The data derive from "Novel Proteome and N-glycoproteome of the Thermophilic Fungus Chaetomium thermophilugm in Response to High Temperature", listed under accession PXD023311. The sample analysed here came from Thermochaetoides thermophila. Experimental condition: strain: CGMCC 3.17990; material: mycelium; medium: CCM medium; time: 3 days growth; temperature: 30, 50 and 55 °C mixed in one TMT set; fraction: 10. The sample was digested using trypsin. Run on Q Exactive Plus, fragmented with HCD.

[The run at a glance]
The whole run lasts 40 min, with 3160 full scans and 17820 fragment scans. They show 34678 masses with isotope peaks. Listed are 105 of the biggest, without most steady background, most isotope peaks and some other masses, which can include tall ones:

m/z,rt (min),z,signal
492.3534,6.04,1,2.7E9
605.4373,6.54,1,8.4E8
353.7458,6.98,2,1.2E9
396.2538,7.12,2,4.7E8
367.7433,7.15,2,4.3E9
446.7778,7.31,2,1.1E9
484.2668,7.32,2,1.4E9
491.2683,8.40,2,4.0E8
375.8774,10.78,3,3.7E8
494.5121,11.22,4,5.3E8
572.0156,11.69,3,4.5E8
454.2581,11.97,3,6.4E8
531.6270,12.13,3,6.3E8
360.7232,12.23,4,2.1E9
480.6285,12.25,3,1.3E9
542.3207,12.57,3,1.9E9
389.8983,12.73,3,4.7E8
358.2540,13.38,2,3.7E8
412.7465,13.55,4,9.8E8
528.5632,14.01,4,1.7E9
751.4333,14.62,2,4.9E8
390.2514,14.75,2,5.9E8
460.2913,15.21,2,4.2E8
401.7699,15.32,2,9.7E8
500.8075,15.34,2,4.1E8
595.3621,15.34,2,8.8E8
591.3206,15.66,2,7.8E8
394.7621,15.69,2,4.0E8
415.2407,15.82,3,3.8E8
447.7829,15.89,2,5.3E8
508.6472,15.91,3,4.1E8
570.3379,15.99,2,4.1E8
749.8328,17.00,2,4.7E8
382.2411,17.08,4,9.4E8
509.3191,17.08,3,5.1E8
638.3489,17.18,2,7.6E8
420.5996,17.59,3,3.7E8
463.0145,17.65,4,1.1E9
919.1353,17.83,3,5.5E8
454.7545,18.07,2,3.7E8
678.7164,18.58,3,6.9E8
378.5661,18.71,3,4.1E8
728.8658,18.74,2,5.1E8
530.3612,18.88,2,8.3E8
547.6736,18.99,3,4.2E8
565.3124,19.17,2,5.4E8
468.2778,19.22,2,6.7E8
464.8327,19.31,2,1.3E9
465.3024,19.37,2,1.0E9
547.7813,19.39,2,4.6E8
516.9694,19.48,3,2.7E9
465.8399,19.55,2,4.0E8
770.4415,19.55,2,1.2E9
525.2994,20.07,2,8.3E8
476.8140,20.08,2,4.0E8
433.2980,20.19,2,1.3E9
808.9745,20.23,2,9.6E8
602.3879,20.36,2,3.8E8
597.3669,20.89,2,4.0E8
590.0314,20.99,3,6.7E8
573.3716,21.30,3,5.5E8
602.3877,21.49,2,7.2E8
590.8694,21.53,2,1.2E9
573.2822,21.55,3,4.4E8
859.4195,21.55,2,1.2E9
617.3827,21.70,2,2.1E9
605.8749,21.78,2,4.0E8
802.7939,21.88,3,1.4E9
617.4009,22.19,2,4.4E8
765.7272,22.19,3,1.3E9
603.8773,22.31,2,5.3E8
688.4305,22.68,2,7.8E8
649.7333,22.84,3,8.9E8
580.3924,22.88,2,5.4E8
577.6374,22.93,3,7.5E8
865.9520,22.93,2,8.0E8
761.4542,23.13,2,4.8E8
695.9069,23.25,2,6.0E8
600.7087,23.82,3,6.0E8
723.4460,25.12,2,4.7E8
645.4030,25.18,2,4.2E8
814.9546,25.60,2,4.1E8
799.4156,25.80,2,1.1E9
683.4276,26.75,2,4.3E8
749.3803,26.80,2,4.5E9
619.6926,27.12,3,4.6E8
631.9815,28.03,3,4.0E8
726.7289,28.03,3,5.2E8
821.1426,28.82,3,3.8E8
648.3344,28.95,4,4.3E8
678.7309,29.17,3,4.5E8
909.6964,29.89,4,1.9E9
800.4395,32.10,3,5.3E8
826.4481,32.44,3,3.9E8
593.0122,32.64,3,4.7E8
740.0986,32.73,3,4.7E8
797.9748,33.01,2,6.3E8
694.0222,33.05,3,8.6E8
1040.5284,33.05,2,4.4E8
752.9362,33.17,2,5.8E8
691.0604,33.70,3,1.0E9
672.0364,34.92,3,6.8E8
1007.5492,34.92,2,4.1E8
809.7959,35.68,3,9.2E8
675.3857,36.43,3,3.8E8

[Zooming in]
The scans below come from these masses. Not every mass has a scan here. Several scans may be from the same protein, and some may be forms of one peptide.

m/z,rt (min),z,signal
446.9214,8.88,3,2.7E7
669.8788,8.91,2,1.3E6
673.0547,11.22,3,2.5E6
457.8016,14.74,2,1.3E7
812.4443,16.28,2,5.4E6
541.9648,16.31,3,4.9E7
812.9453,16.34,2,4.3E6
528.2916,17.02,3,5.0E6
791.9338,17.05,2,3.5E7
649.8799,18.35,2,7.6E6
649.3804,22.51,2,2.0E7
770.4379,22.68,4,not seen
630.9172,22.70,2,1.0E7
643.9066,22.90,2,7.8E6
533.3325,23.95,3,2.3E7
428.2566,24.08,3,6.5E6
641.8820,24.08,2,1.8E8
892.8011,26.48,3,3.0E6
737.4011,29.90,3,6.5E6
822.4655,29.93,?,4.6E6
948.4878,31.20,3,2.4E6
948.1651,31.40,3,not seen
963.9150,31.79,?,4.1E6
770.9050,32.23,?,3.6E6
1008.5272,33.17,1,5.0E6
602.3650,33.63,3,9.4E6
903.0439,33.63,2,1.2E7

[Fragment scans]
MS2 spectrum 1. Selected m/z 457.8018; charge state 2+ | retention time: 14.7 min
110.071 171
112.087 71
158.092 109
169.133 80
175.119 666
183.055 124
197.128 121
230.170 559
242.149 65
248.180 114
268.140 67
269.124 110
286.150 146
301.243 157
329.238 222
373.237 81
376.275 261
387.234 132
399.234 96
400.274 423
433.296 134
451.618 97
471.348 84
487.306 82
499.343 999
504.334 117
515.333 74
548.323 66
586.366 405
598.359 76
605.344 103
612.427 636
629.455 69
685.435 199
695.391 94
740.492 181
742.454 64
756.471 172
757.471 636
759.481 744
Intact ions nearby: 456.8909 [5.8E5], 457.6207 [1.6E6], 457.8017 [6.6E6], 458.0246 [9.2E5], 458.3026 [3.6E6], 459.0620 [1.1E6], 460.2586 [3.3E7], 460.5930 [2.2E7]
Putative peptide: no confident match

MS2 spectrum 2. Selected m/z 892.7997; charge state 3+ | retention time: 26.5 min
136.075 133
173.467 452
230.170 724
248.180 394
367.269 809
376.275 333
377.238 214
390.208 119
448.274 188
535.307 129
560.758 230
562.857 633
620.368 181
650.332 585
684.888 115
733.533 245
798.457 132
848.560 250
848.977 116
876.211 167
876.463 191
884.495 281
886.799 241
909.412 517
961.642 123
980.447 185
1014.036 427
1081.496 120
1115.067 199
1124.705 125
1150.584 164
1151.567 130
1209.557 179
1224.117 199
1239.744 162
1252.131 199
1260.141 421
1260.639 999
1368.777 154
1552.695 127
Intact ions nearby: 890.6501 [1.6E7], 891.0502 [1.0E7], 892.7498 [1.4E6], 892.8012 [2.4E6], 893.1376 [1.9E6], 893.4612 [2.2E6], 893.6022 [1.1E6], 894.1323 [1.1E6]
Putative peptide: (tmt)-FASDGSDATGAVEDYIDK(tmt)K(tmt)
Posterior probability: 99%
Protein: Uncharacterized protein (CTHT_0001040, G0RYY7, Chaetomium thermophilum)
Interpreted peaks: 376.275 = y1, 733.533 = y2, 367.269 = y2 2+, 848.560 = y3, 961.642 = y4, 1124.705 = y5, 562.857 = y5 2+, 620.368 = y6 2+, 1368.777 = y7, 684.888 = y7 2+, 798.457 = y10 2+, 848.977 = y11 2+, 884.495 = y12 2+, 1014.036 = y15 2+, 1115.067 = y17 2+, 1150.584 = y18 2+, 377.238 = b1, 448.274 = b2, 535.307 = b3, 650.332 = b4, 909.412 = b7, 980.447 = b8, 1081.496 = b9, 1209.557 = b11, 1552.695 = b14, 886.799 = precursor-H2O 3+, 136.075 = Imm-Y, 230.170 = tag ion

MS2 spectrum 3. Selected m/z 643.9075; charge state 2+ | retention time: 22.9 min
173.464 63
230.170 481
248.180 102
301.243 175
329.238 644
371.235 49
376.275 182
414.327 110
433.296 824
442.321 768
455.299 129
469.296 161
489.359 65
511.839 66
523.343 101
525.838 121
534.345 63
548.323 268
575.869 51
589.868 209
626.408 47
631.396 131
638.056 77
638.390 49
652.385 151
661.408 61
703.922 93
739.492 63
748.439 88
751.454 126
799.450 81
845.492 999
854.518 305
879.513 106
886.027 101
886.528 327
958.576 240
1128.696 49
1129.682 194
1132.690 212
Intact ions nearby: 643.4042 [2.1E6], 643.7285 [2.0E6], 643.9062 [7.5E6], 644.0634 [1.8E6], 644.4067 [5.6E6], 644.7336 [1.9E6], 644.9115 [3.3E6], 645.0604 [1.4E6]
Putative peptide: (tmt)-VLDPVTGK(tmt)
Posterior probability: 70%
Next best: (tmt)-VLPDVTGK(tmt) - 20%
Two adjacent residues could be the other way round.
Protein: CNH domain-containing protein (CTHT_0004950, G0RY05, Chaetomium thermophilum), if the peptide is right
Interpreted peaks (first sequence): 376.275 = y1, 433.296 = y2, 534.345 = y3, 845.492 = y6, 958.576 = y7, 329.238 = b1, 442.321 = b2, 854.518 = b6, 301.243 = a1, 414.327 = a2, 230.170 = tag ion

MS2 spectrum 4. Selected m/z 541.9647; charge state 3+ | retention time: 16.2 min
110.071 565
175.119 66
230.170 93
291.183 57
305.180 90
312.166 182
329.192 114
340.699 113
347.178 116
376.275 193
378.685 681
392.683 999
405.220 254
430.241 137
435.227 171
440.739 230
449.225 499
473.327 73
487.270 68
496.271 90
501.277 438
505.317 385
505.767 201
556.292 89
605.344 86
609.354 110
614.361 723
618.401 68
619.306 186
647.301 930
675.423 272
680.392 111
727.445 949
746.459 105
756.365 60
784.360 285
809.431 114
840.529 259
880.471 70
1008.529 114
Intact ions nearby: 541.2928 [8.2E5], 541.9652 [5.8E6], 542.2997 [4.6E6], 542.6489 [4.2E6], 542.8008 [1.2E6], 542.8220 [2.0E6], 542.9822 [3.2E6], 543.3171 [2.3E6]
Putative peptide: (tmt)-AEGC(cam)HLLIATPGR
Posterior probability: 99%
Protein: ATP-dependent RNA helicase (CTHT_0033080, G0S5I5, Chaetomium thermophilum)
Interpreted peaks: 175.119 = y1, 329.192 = y3, 430.241 = y4, 501.277 = y5, 614.361 = y6, 727.445 = y7, 840.529 = y8, 487.270 = b3, 647.301 = b4, 784.360 = b5, 392.683 = b5 2+, 449.225 = b6 2+, 505.767 = b7 2+, 312.166 = y3-NH3, 619.306 = a4, 756.365 = a5, 110.071 = Imm-H, 230.170 = tag ion

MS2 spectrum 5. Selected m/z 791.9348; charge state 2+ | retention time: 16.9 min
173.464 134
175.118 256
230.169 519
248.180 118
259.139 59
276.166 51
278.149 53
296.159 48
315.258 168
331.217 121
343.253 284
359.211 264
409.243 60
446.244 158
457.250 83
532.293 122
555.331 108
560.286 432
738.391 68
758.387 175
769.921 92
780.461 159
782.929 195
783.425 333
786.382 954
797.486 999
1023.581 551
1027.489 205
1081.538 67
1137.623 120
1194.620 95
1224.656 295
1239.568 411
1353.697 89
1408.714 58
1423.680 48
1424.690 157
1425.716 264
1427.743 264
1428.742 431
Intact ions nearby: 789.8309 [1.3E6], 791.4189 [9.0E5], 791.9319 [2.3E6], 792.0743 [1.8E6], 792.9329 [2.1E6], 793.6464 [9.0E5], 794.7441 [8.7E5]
Putative peptide: (tmt)-ESNPEPPTLITR
Posterior probability: 99%
Protein: ATP-dependent RNA helicase (CTHT_0033080, G0S5I5, Chaetomium thermophilum)
Interpreted peaks: 175.118 = y1, 276.166 = y2, 797.486 = y7, 1023.581 = y9, 1137.623 = y10, 1224.656 = y11, 359.211 = b1, 446.244 = b2, 560.286 = b3, 786.382 = b5, 1081.538 = b8, 1194.620 = b9, 259.139 = y2-NH3, 780.461 = y7-NH3, 331.217 = a1, 532.293 = a3, 758.387 = a5, 782.929 = precursor-H2O 2+, 783.425 = precursor-NH3 2+, 278.149 = PPT-H2O internal, 296.159 = PPT internal, 409.243 = PPTL internal, 230.169 = tag ion

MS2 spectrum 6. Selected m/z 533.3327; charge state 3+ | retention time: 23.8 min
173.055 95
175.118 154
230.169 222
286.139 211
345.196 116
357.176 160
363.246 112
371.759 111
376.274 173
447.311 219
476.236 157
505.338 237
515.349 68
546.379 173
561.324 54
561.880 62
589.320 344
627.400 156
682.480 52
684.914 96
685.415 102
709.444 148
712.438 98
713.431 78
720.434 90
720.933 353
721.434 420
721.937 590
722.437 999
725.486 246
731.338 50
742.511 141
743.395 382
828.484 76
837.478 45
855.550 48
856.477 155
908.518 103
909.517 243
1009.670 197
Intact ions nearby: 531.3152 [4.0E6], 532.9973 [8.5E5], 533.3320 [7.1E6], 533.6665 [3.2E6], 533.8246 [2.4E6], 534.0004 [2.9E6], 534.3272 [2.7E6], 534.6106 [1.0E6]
Putative peptide: (tmt)-DMLPGLPIK(tmt)R
Posterior probability: 99%
Protein: ATP-dependent RNA helicase (CTHT_0033080, G0S5I5, Chaetomium thermophilum)
Interpreted peaks: 175.118 = y1, 742.511 = y4, 371.759 = y4 2+, 1009.670 = y7, 505.338 = y7 2+, 561.880 = y8 2+, 627.400 = y9 2+, 345.196 = b1, 476.236 = b2, 589.320 = b3, 743.395 = b5, 856.477 = b6, 712.438 = b9 2+, 515.349 = y2-NH3, 725.486 = y4-NH3, 363.246 = y4-NH3 2+, 561.324 = a3, 828.484 = a6, 230.169 = tag ion

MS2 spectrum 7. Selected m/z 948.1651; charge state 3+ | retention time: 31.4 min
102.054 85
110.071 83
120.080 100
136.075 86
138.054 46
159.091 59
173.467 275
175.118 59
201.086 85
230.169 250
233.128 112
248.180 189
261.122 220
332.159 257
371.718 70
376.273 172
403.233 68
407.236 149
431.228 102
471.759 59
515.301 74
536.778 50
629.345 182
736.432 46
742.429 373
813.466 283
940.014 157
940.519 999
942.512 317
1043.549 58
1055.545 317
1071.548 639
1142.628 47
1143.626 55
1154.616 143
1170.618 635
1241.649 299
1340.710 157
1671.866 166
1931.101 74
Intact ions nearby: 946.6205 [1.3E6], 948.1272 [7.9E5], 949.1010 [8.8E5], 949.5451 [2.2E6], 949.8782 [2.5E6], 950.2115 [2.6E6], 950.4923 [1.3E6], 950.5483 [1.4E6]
Putative peptide: (tmt)-DVAGGLAEEVPYAVSVDPNVAIEAAR with an M+1 precursor
Posterior probability: 99%
Protein: Uncharacterized protein (CTHT_0001040, G0RYY7, Chaetomium thermophilum)
Interpreted peaks: 175.118 = y1, 940.519 = y9, 1055.545 = y10, 1154.616 = y11, 1241.649 = y12, 1340.710 = y13, 1671.866 = y16, 515.301 = b3, 629.345 = b5, 742.429 = b6, 813.466 = b7, 942.512 = b8, 1071.548 = b9, 1170.618 = b10, 1043.549 = a9, 1142.628 = a10, 201.086 = AE internal, 233.128 = PY-CO internal, 261.122 = PY internal, 332.159 = PYA internal, 431.228 = VPYA internal, 102.054 = Imm-E, 136.075 = Imm-Y, 230.169 = tag ion, 1143.626 = a10 iso1

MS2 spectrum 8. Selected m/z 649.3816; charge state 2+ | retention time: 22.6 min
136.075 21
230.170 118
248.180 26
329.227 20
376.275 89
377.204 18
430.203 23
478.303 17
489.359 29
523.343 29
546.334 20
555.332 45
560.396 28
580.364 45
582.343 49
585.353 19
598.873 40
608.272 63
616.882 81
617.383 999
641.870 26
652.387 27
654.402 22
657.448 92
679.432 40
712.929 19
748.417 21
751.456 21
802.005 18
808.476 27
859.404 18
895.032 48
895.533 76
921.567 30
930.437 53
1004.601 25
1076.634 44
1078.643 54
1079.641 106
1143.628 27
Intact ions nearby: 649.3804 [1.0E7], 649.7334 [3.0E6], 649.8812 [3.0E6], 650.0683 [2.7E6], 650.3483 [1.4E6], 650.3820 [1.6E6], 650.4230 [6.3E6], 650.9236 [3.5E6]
Putative peptide: (tmt)-M(ox)LEVGFK(tmt)
Posterior probability: 90%
Protein: ATP-dependent RNA helicase (CTHT_0033080, G0S5I5, Chaetomium thermophilum)
Interpreted peaks: 376.275 = y1, 523.343 = y2, 580.364 = y3, 679.432 = y4, 808.476 = y5, 921.567 = y6, 377.204 = b1, 555.332 = b3-CH4SO, 654.402 = b4-CH4SO, 617.383 = precursor-CH4SO 2+, 230.170 = tag ion

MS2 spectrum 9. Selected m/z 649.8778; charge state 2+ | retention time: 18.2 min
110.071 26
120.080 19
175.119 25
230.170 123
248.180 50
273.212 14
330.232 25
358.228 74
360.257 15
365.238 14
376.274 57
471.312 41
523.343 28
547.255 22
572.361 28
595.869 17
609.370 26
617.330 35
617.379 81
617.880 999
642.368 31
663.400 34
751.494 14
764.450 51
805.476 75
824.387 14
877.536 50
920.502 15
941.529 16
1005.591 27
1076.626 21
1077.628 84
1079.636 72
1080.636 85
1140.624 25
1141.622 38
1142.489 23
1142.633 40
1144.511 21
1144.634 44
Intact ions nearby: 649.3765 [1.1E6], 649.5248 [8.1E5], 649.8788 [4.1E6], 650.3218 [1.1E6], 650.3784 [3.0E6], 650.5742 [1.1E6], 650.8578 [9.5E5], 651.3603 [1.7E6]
Putative peptide: (tmt)-QLTGM(ox)FK(tmt)
Posterior probability: 90%
Protein: Allergen Asp f 4 (CTHT_0055620, G0SC22, Chaetomium thermophilum)
Interpreted peaks: 376.274 = y1, 523.343 = y2, 941.529 = y6, 358.228 = b1, 471.312 = b2, 572.361 = b3, 663.400 = y4-CH4SO, 764.450 = y5-CH4SO, 877.536 = y6-CH4SO, 330.232 = a1, 617.880 = precursor-CH4SO 2+, 120.080 = Imm-F, 230.170 = tag ion

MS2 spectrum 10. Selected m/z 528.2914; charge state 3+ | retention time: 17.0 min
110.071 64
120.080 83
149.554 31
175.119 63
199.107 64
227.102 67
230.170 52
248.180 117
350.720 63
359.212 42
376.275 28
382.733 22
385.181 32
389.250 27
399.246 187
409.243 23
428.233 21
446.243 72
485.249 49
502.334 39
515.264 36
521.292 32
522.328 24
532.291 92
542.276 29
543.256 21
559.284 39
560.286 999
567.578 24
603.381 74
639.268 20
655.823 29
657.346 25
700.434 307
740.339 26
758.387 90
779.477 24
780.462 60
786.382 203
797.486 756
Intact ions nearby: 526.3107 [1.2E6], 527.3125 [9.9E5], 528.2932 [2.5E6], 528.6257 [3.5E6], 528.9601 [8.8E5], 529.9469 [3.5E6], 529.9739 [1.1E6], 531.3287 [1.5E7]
The same neutral mass as scan 5, in a different charge state and at about the same time. The peaks in common include scan 5's b1, b2, b3, b5, y1 and y7.
Putative peptide: (tmt)-ESNPEPPTLITR
Posterior probability: 99%
Protein: ATP-dependent RNA helicase (CTHT_0033080, G0S5I5, Chaetomium thermophilum)
Interpreted peaks: 175.119 = y1, 389.250 = y3, 502.334 = y4, 603.381 = y5, 700.434 = y6, 350.720 = y6 2+, 797.486 = y7, 399.246 = y7 2+, 359.212 = b1, 446.243 = b2, 560.286 = b3, 786.382 = b5, 779.477 = y7-H2O, 780.462 = y7-NH3, 428.233 = b2-H2O, 542.276 = b3-H2O, 543.256 = b3-NH3, 532.291 = a3, 758.387 = a5, 199.107 = PT internal, 227.102 = PE internal, 409.243 = PPTL internal, 522.328 = PPTLI internal, 230.170 = tag ion

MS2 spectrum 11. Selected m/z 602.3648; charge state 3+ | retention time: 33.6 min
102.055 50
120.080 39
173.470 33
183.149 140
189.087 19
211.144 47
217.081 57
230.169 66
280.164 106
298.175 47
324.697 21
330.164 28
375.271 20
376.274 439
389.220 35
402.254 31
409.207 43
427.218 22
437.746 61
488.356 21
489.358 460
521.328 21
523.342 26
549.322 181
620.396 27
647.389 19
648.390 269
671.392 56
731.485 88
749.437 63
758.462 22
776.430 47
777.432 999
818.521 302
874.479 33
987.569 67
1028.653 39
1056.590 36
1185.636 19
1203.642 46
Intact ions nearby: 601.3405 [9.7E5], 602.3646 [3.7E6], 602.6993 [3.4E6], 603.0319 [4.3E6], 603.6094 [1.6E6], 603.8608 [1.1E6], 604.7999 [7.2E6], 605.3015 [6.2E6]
Putative peptide: (tmt)-ATFVEPISELLK(tmt)
Posterior probability: 99%
Protein: Uncharacterized protein (CTHT_0001040, G0RYY7, Chaetomium thermophilum)
Interpreted peaks: 376.274 = y1, 489.358 = y2, 731.485 = y4, 818.521 = y5, 1028.653 = y7, 402.254 = b2, 549.322 = b3, 648.390 = b4, 777.432 = b5, 874.479 = b6, 987.569 = b7, 1203.642 = b9, 1056.590 = b8-H2O, 1185.636 = b9-H2O, 521.328 = a3, 620.396 = a4, 749.437 = a5, 183.149 = PI-CO internal, 189.087 = SE-CO internal, 211.144 = PI internal, 217.081 = SE internal, 280.164 = PIS-H2O internal, 298.175 = PIS internal, 330.164 = ISE internal, 427.218 = EPIS internal, 102.055 = Imm-E, 120.080 = Imm-F, 230.169 = tag ion

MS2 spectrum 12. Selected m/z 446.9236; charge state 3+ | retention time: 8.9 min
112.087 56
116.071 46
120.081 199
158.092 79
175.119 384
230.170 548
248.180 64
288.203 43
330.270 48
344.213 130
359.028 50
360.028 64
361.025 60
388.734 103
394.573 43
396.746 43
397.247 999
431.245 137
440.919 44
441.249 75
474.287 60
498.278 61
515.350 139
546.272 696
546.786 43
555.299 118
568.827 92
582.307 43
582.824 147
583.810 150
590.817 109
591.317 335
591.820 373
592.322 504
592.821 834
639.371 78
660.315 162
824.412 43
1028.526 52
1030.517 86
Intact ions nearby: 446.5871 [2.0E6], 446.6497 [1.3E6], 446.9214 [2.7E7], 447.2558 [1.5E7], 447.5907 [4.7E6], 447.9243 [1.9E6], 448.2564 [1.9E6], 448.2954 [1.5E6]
Putative peptide: (tmt)-NSDNFK(tmt)R
Posterior probability: 98%
Protein: ATP-dependent RNA helicase (CTHT_0033080, G0S5I5, Chaetomium thermophilum)
Interpreted peaks: 175.119 = y1, 397.247 = y4 2+, 498.278 = y6 2+, 344.213 = b1, 431.245 = b2, 546.272 = b3, 660.315 = b4, 582.824 = b6 2+, 158.092 = y1-NH3, 515.350 = y2-NH3, 388.734 = y4-NH3 2+, 440.919 = precursor-H2O 3+, 441.249 = precursor-NH3 3+, 112.087 = Imm-R-NH3, 120.081 = Imm-F, 230.170 = tag ion

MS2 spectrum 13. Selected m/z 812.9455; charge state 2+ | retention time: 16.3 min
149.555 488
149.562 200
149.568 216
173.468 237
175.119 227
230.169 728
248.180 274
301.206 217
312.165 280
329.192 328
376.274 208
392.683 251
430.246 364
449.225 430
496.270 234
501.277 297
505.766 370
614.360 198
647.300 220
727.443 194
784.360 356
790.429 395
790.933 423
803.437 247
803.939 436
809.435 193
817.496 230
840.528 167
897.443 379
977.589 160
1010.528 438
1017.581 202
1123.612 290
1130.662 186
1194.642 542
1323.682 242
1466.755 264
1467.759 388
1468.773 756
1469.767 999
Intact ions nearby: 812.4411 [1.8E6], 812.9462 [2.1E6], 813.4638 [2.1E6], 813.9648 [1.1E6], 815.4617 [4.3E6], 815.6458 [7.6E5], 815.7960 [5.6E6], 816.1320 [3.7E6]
Putative peptide: (tmt)-AEGC(cam)HLLIATPGR with an M+1 precursor
Posterior probability: 99%
Protein: ATP-dependent RNA helicase (CTHT_0033080, G0S5I5, Chaetomium thermophilum)
Interpreted peaks: 175.119 = y1, 329.192 = y3, 501.277 = y5, 614.360 = y6, 727.443 = y7, 840.528 = y8, 977.589 = y9, 1323.682 = y12, 301.206 = b1, 430.246 = b2, 647.300 = b4, 784.360 = b5, 897.443 = b6, 449.225 = b6 2+, 1010.528 = b7, 505.766 = b7 2+, 1123.612 = b8, 1194.642 = b9, 312.165 = y3-NH3, 803.437 = precursor-H2O 2+, 230.169 = tag ion, 803.939 = precursor-H2O 2+ iso1

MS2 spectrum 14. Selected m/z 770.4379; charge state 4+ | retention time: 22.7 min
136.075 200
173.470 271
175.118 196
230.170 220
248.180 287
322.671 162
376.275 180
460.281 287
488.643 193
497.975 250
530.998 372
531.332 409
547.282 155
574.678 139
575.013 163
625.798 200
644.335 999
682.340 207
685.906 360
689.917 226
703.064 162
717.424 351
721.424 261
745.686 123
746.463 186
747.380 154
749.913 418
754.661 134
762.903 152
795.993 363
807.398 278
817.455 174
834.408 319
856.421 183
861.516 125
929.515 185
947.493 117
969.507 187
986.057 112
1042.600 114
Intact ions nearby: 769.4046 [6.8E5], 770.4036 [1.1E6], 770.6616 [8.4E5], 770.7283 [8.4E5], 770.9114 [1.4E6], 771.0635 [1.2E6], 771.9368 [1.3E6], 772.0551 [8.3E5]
Putative peptide: unknown

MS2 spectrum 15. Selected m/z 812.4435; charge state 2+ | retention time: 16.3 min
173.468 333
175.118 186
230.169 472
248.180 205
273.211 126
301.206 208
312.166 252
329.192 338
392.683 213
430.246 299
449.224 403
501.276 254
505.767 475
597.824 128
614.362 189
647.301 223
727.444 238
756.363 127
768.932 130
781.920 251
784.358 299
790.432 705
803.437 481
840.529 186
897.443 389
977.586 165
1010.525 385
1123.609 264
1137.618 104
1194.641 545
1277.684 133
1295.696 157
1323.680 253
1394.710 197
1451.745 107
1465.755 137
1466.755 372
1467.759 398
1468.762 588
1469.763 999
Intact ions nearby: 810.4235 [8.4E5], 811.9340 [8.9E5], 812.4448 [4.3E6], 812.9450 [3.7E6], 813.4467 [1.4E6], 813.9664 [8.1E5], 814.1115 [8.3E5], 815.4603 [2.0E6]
Same neutral mass as scan 4, in a different charge state and at about the same time. Shared peaks include scan 4's b6 2+, b7 2+, y1, y3, y5, y6, y7 and y8.
Putative peptide: (tmt)-AEGC(cam)HLLIATPGR
Posterior probability: 99%
Protein: ATP-dependent RNA helicase (CTHT_0033080, G0S5I5, Chaetomium thermophilum)
Interpreted peaks: 175.118 = y1, 329.192 = y3, 501.276 = y5, 614.362 = y6, 727.444 = y7, 840.529 = y8, 977.586 = y9, 1137.618 = y10, 1323.680 = y12, 301.206 = b1, 430.246 = b2, 647.301 = b4, 784.358 = b5, 897.443 = b6, 449.224 = b6 2+, 1010.525 = b7, 505.767 = b7 2+, 1123.609 = b8, 1194.641 = b9, 597.824 = b9 2+, 1295.696 = b10, 312.166 = y3-NH3, 1277.684 = b10-H2O, 273.211 = a1, 756.363 = a5, 803.437 = precursor-H2O 2+, 230.169 = tag ion

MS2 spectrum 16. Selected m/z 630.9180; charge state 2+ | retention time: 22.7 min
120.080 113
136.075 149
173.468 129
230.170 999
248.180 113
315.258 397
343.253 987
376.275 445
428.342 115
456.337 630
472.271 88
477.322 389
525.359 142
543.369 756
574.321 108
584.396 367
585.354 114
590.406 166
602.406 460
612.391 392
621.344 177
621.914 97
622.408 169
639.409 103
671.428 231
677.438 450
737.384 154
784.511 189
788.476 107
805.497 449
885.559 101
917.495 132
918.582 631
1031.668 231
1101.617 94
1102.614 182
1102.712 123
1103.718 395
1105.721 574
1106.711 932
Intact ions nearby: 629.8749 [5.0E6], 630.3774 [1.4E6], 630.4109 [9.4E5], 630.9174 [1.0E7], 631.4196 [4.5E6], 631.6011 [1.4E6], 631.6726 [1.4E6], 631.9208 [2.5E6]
Putative peptide: (tmt)-LIQSITK(tmt)
Posterior probability: 99%
Protein: ATP-dependent RNA helicase (CTHT_0033080, G0S5I5, Chaetomium thermophilum)
Interpreted peaks: 376.275 = y1, 477.322 = y2, 590.406 = y3, 677.438 = y4, 805.497 = y5, 918.582 = y6, 343.253 = b1, 456.337 = b2, 584.396 = b3, 671.428 = b4, 784.511 = b5, 885.559 = b6, 788.476 = y5-NH3, 315.258 = a1, 428.342 = a2, 621.914 = precursor-H2O 2+, 622.408 = precursor-NH3 2+, 230.170 = tag ion

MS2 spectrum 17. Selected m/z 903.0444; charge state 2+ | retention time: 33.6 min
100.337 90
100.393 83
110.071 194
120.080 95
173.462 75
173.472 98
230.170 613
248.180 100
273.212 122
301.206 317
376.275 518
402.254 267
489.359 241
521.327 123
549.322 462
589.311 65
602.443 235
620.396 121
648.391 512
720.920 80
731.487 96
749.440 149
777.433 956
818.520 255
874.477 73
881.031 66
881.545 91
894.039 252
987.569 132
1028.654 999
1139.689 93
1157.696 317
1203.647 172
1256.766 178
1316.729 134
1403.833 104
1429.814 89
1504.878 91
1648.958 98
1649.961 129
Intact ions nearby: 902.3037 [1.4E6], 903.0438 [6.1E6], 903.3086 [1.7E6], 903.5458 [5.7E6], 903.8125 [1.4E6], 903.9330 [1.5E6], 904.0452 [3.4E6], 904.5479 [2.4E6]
Same neutral mass as scan 11, in a different charge state and at about the same time. Recurring here: scan 11's b6, b7, b9, y1, y2, y4, y5 and y7.
Putative peptide: (tmt)-ATFVEPISELLK(tmt)
Posterior probability: 99%
Protein: Uncharacterized protein (CTHT_0001040, G0RYY7, Chaetomium thermophilum)
Interpreted peaks: 376.275 = y1, 489.359 = y2, 602.443 = y3, 731.487 = y4, 818.520 = y5, 1028.654 = y7, 1157.696 = y8, 1256.766 = y9, 1403.833 = y10, 1504.878 = y11, 301.206 = b1, 402.254 = b2, 549.322 = b3, 648.391 = b4, 777.433 = b5, 874.477 = b6, 987.569 = b7, 1203.647 = b9, 1316.729 = b10, 1429.814 = b11, 1139.689 = y8-H2O, 273.212 = a1, 521.327 = a3, 620.396 = a4, 749.440 = a5, 894.039 = precursor-H2O 2+, 120.080 = Imm-F, 230.170 = tag ion

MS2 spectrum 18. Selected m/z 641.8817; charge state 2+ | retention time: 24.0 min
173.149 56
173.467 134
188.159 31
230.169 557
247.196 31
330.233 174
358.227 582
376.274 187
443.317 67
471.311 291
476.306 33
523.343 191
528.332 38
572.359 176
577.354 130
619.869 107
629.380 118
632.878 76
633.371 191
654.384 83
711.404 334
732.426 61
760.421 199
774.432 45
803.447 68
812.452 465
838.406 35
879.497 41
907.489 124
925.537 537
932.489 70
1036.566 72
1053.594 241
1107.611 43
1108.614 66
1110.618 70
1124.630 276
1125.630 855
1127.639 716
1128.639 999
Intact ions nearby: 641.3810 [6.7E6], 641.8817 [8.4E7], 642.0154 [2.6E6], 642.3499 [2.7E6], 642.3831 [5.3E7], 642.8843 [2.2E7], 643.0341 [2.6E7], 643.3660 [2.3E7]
Compared with scan 9, the neutral mass is about 15.99 Da lighter. The peaks in common include scan 9's b1, b2, b3, y1 and y2. Moved by the same mass: that scan's y6 to 925.537.
Putative peptide: (tmt)-QLTGMFK(tmt)
Posterior probability: 99%
Protein: Allergen Asp f 4 (CTHT_0055620, G0SC22, Chaetomium thermophilum)
Interpreted peaks: 376.274 = y1, 523.343 = y2, 654.384 = y3, 711.404 = y4, 812.452 = y5, 925.537 = y6, 358.227 = b1, 471.311 = b2, 572.359 = b3, 629.380 = b4, 760.421 = b5, 907.489 = b6, 330.233 = a1, 443.317 = a2, 732.426 = a5, 879.497 = a6, 632.878 = precursor-H2O 2+, 633.371 = precursor-NH3 2+, 230.169 = tag ion

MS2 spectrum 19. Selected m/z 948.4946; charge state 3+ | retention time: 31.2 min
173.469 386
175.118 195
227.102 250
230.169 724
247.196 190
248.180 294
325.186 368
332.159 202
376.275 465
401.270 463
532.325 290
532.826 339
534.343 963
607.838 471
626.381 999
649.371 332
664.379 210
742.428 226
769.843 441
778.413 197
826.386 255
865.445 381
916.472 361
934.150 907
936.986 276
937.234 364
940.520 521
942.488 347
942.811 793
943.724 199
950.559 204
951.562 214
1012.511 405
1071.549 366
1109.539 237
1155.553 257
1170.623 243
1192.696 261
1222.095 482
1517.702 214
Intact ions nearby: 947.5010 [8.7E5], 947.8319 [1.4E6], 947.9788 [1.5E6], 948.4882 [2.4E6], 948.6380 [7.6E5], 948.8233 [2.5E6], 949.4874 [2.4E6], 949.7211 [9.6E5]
Putative peptide: (tmt)-DVAGGLAEEVPYAVSVDPNVAIEAAR with an M+2 precursor
Posterior probability: 60%
Protein: Uncharacterized protein (CTHT_0001040, G0RYY7, Chaetomium thermophilum), if the peptide is right
Interpreted peaks: 175.118 = y1, 940.520 = y9, 742.428 = b6, 1071.549 = b9, 1170.623 = b10, 230.169 = tag ion

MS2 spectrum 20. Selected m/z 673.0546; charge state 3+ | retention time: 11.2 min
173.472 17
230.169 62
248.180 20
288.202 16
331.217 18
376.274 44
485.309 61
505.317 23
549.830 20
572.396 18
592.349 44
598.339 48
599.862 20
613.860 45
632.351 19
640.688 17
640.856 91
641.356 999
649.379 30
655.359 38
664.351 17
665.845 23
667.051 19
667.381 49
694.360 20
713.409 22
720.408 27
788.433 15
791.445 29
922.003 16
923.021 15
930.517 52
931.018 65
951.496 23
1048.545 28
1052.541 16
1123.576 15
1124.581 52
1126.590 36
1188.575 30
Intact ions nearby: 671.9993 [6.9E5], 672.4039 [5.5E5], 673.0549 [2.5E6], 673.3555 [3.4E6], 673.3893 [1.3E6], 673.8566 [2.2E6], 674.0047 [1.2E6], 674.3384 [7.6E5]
Putative peptide: (tmt)-GK(tmt)PIDEQAQSEK(tmt)
Posterior probability: 99%
Protein: CNH domain-containing protein (CTHT_0004950, G0RY05, Chaetomium thermophilum)
Interpreted peaks: 376.274 = y1, 505.317 = y2, 592.349 = y3, 720.408 = y4, 791.445 = y5, 1048.545 = y7, 485.309 = b5 2+, 549.830 = b6 2+, 613.860 = b7 2+, 649.379 = b8 2+, 713.409 = b9 2+, 667.051 = precursor-H2O 3+, 667.381 = precursor-NH3 3+, 230.169 = tag ion

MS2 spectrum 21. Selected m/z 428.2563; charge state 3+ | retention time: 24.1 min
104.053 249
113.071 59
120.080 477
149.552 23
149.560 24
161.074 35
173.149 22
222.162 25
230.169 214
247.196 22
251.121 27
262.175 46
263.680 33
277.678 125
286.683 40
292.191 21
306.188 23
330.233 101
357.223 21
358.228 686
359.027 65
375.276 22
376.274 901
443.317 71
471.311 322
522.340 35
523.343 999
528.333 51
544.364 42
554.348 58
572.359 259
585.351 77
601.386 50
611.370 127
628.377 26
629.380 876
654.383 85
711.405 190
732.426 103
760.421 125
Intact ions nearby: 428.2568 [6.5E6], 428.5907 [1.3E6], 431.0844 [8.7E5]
Same neutral mass as scan 18, at another charge and at about the same time. Recurring here: scan 18's b2, b3, b4, b5, y1, y2, y3 and y4.
Putative peptide: (tmt)-QLTGMFK(tmt)
Posterior probability: 99%
Protein: Allergen Asp f 4 (CTHT_0055620, G0SC22, Chaetomium thermophilum)
Interpreted peaks: 376.274 = y1, 523.343 = y2, 262.175 = y2 2+, 654.383 = y3, 711.405 = y4, 358.228 = b1, 471.311 = b2, 572.359 = b3, 629.380 = b4, 760.421 = b5, 554.348 = b3-H2O, 611.370 = b4-H2O, 330.233 = a1, 443.317 = a2, 544.364 = a3, 601.386 = a4, 732.426 = a5, 104.053 = Imm-M, 120.080 = Imm-F, 230.169 = tag ion

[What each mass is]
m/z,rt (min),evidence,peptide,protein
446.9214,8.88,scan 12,(tmt)-NSDNFK(tmt)R,ATP-dependent RNA helicase (G0S5I5)
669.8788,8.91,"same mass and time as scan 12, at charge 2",(tmt)-NSDNFK(tmt)R,ATP-dependent RNA helicase (G0S5I5)
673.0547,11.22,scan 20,(tmt)-GK(tmt)PIDEQAQSEK(tmt),CNH domain-containing protein (G0RY05)
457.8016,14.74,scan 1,unlabelled,-
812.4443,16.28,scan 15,(tmt)-AEGC(cam)HLLIATPGR,ATP-dependent RNA helicase (G0S5I5)
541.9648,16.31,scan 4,(tmt)-AEGC(cam)HLLIATPGR,ATP-dependent RNA helicase (G0S5I5)
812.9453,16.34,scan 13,(tmt)-AEGC(cam)HLLIATPGR with an M+1 precursor,ATP-dependent RNA helicase (G0S5I5)
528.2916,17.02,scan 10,(tmt)-ESNPEPPTLITR,ATP-dependent RNA helicase (G0S5I5)
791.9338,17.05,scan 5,(tmt)-ESNPEPPTLITR,ATP-dependent RNA helicase (G0S5I5)
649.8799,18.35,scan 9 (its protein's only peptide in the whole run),(tmt)-QLTGM(ox)FK(tmt),Allergen Asp f 4 (G0SC22) (rests on one peptide)
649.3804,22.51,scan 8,(tmt)-M(ox)LEVGFK(tmt),ATP-dependent RNA helicase (G0S5I5)
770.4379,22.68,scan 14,unlabelled,-
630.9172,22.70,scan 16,(tmt)-LIQSITK(tmt),ATP-dependent RNA helicase (G0S5I5)
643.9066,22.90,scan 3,(tmt)-VLDPVTGK(tmt) (uncertain),"CNH domain-containing protein (G0RY05), if the peptide is right"
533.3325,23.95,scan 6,(tmt)-DMLPGLPIK(tmt)R,ATP-dependent RNA helicase (G0S5I5)
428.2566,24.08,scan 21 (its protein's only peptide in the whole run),(tmt)-QLTGMFK(tmt),Allergen Asp f 4 (G0SC22) (rests on one peptide)
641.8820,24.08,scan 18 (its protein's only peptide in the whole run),(tmt)-QLTGMFK(tmt),Allergen Asp f 4 (G0SC22) (rests on one peptide)
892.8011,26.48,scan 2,(tmt)-FASDGSDATGAVEDYIDK(tmt)K(tmt),Uncharacterized protein (G0RYY7)
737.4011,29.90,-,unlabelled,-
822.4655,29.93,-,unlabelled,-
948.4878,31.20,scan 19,(tmt)-DVAGGLAEEVPYAVSVDPNVAIEAAR with an M+2 precursor (uncertain),"Uncharacterized protein (G0RYY7), if the peptide is right"
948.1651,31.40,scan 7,(tmt)-DVAGGLAEEVPYAVSVDPNVAIEAAR with an M+1 precursor,Uncharacterized protein (G0RYY7)
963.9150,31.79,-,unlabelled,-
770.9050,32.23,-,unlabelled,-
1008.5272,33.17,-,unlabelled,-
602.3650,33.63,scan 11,(tmt)-ATFVEPISELLK(tmt),Uncharacterized protein (G0RYY7)
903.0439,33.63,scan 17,(tmt)-ATFVEPISELLK(tmt),Uncharacterized protein (G0RYY7)

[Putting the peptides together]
- Scans 2, 7, 11 and 17: 3 peptides of Uncharacterized protein (CTHT_0001040, G0RYY7, Chaetomium thermophilum). These scans cover residues 167-192, 336-347 and 843-861 of its 931 residues. Scan 19 may belong here too.
- Scans 4, 5, 6, 8, 10, 12, 13, 15 and 16: 6 peptides of ATP-dependent RNA helicase (CTHT_0033080, G0S5I5, Chaetomium thermophilum). These scans cover residues 64-75, 88-94, 208-220, 248-254, 399-405 and 471-480 of its 632 residues.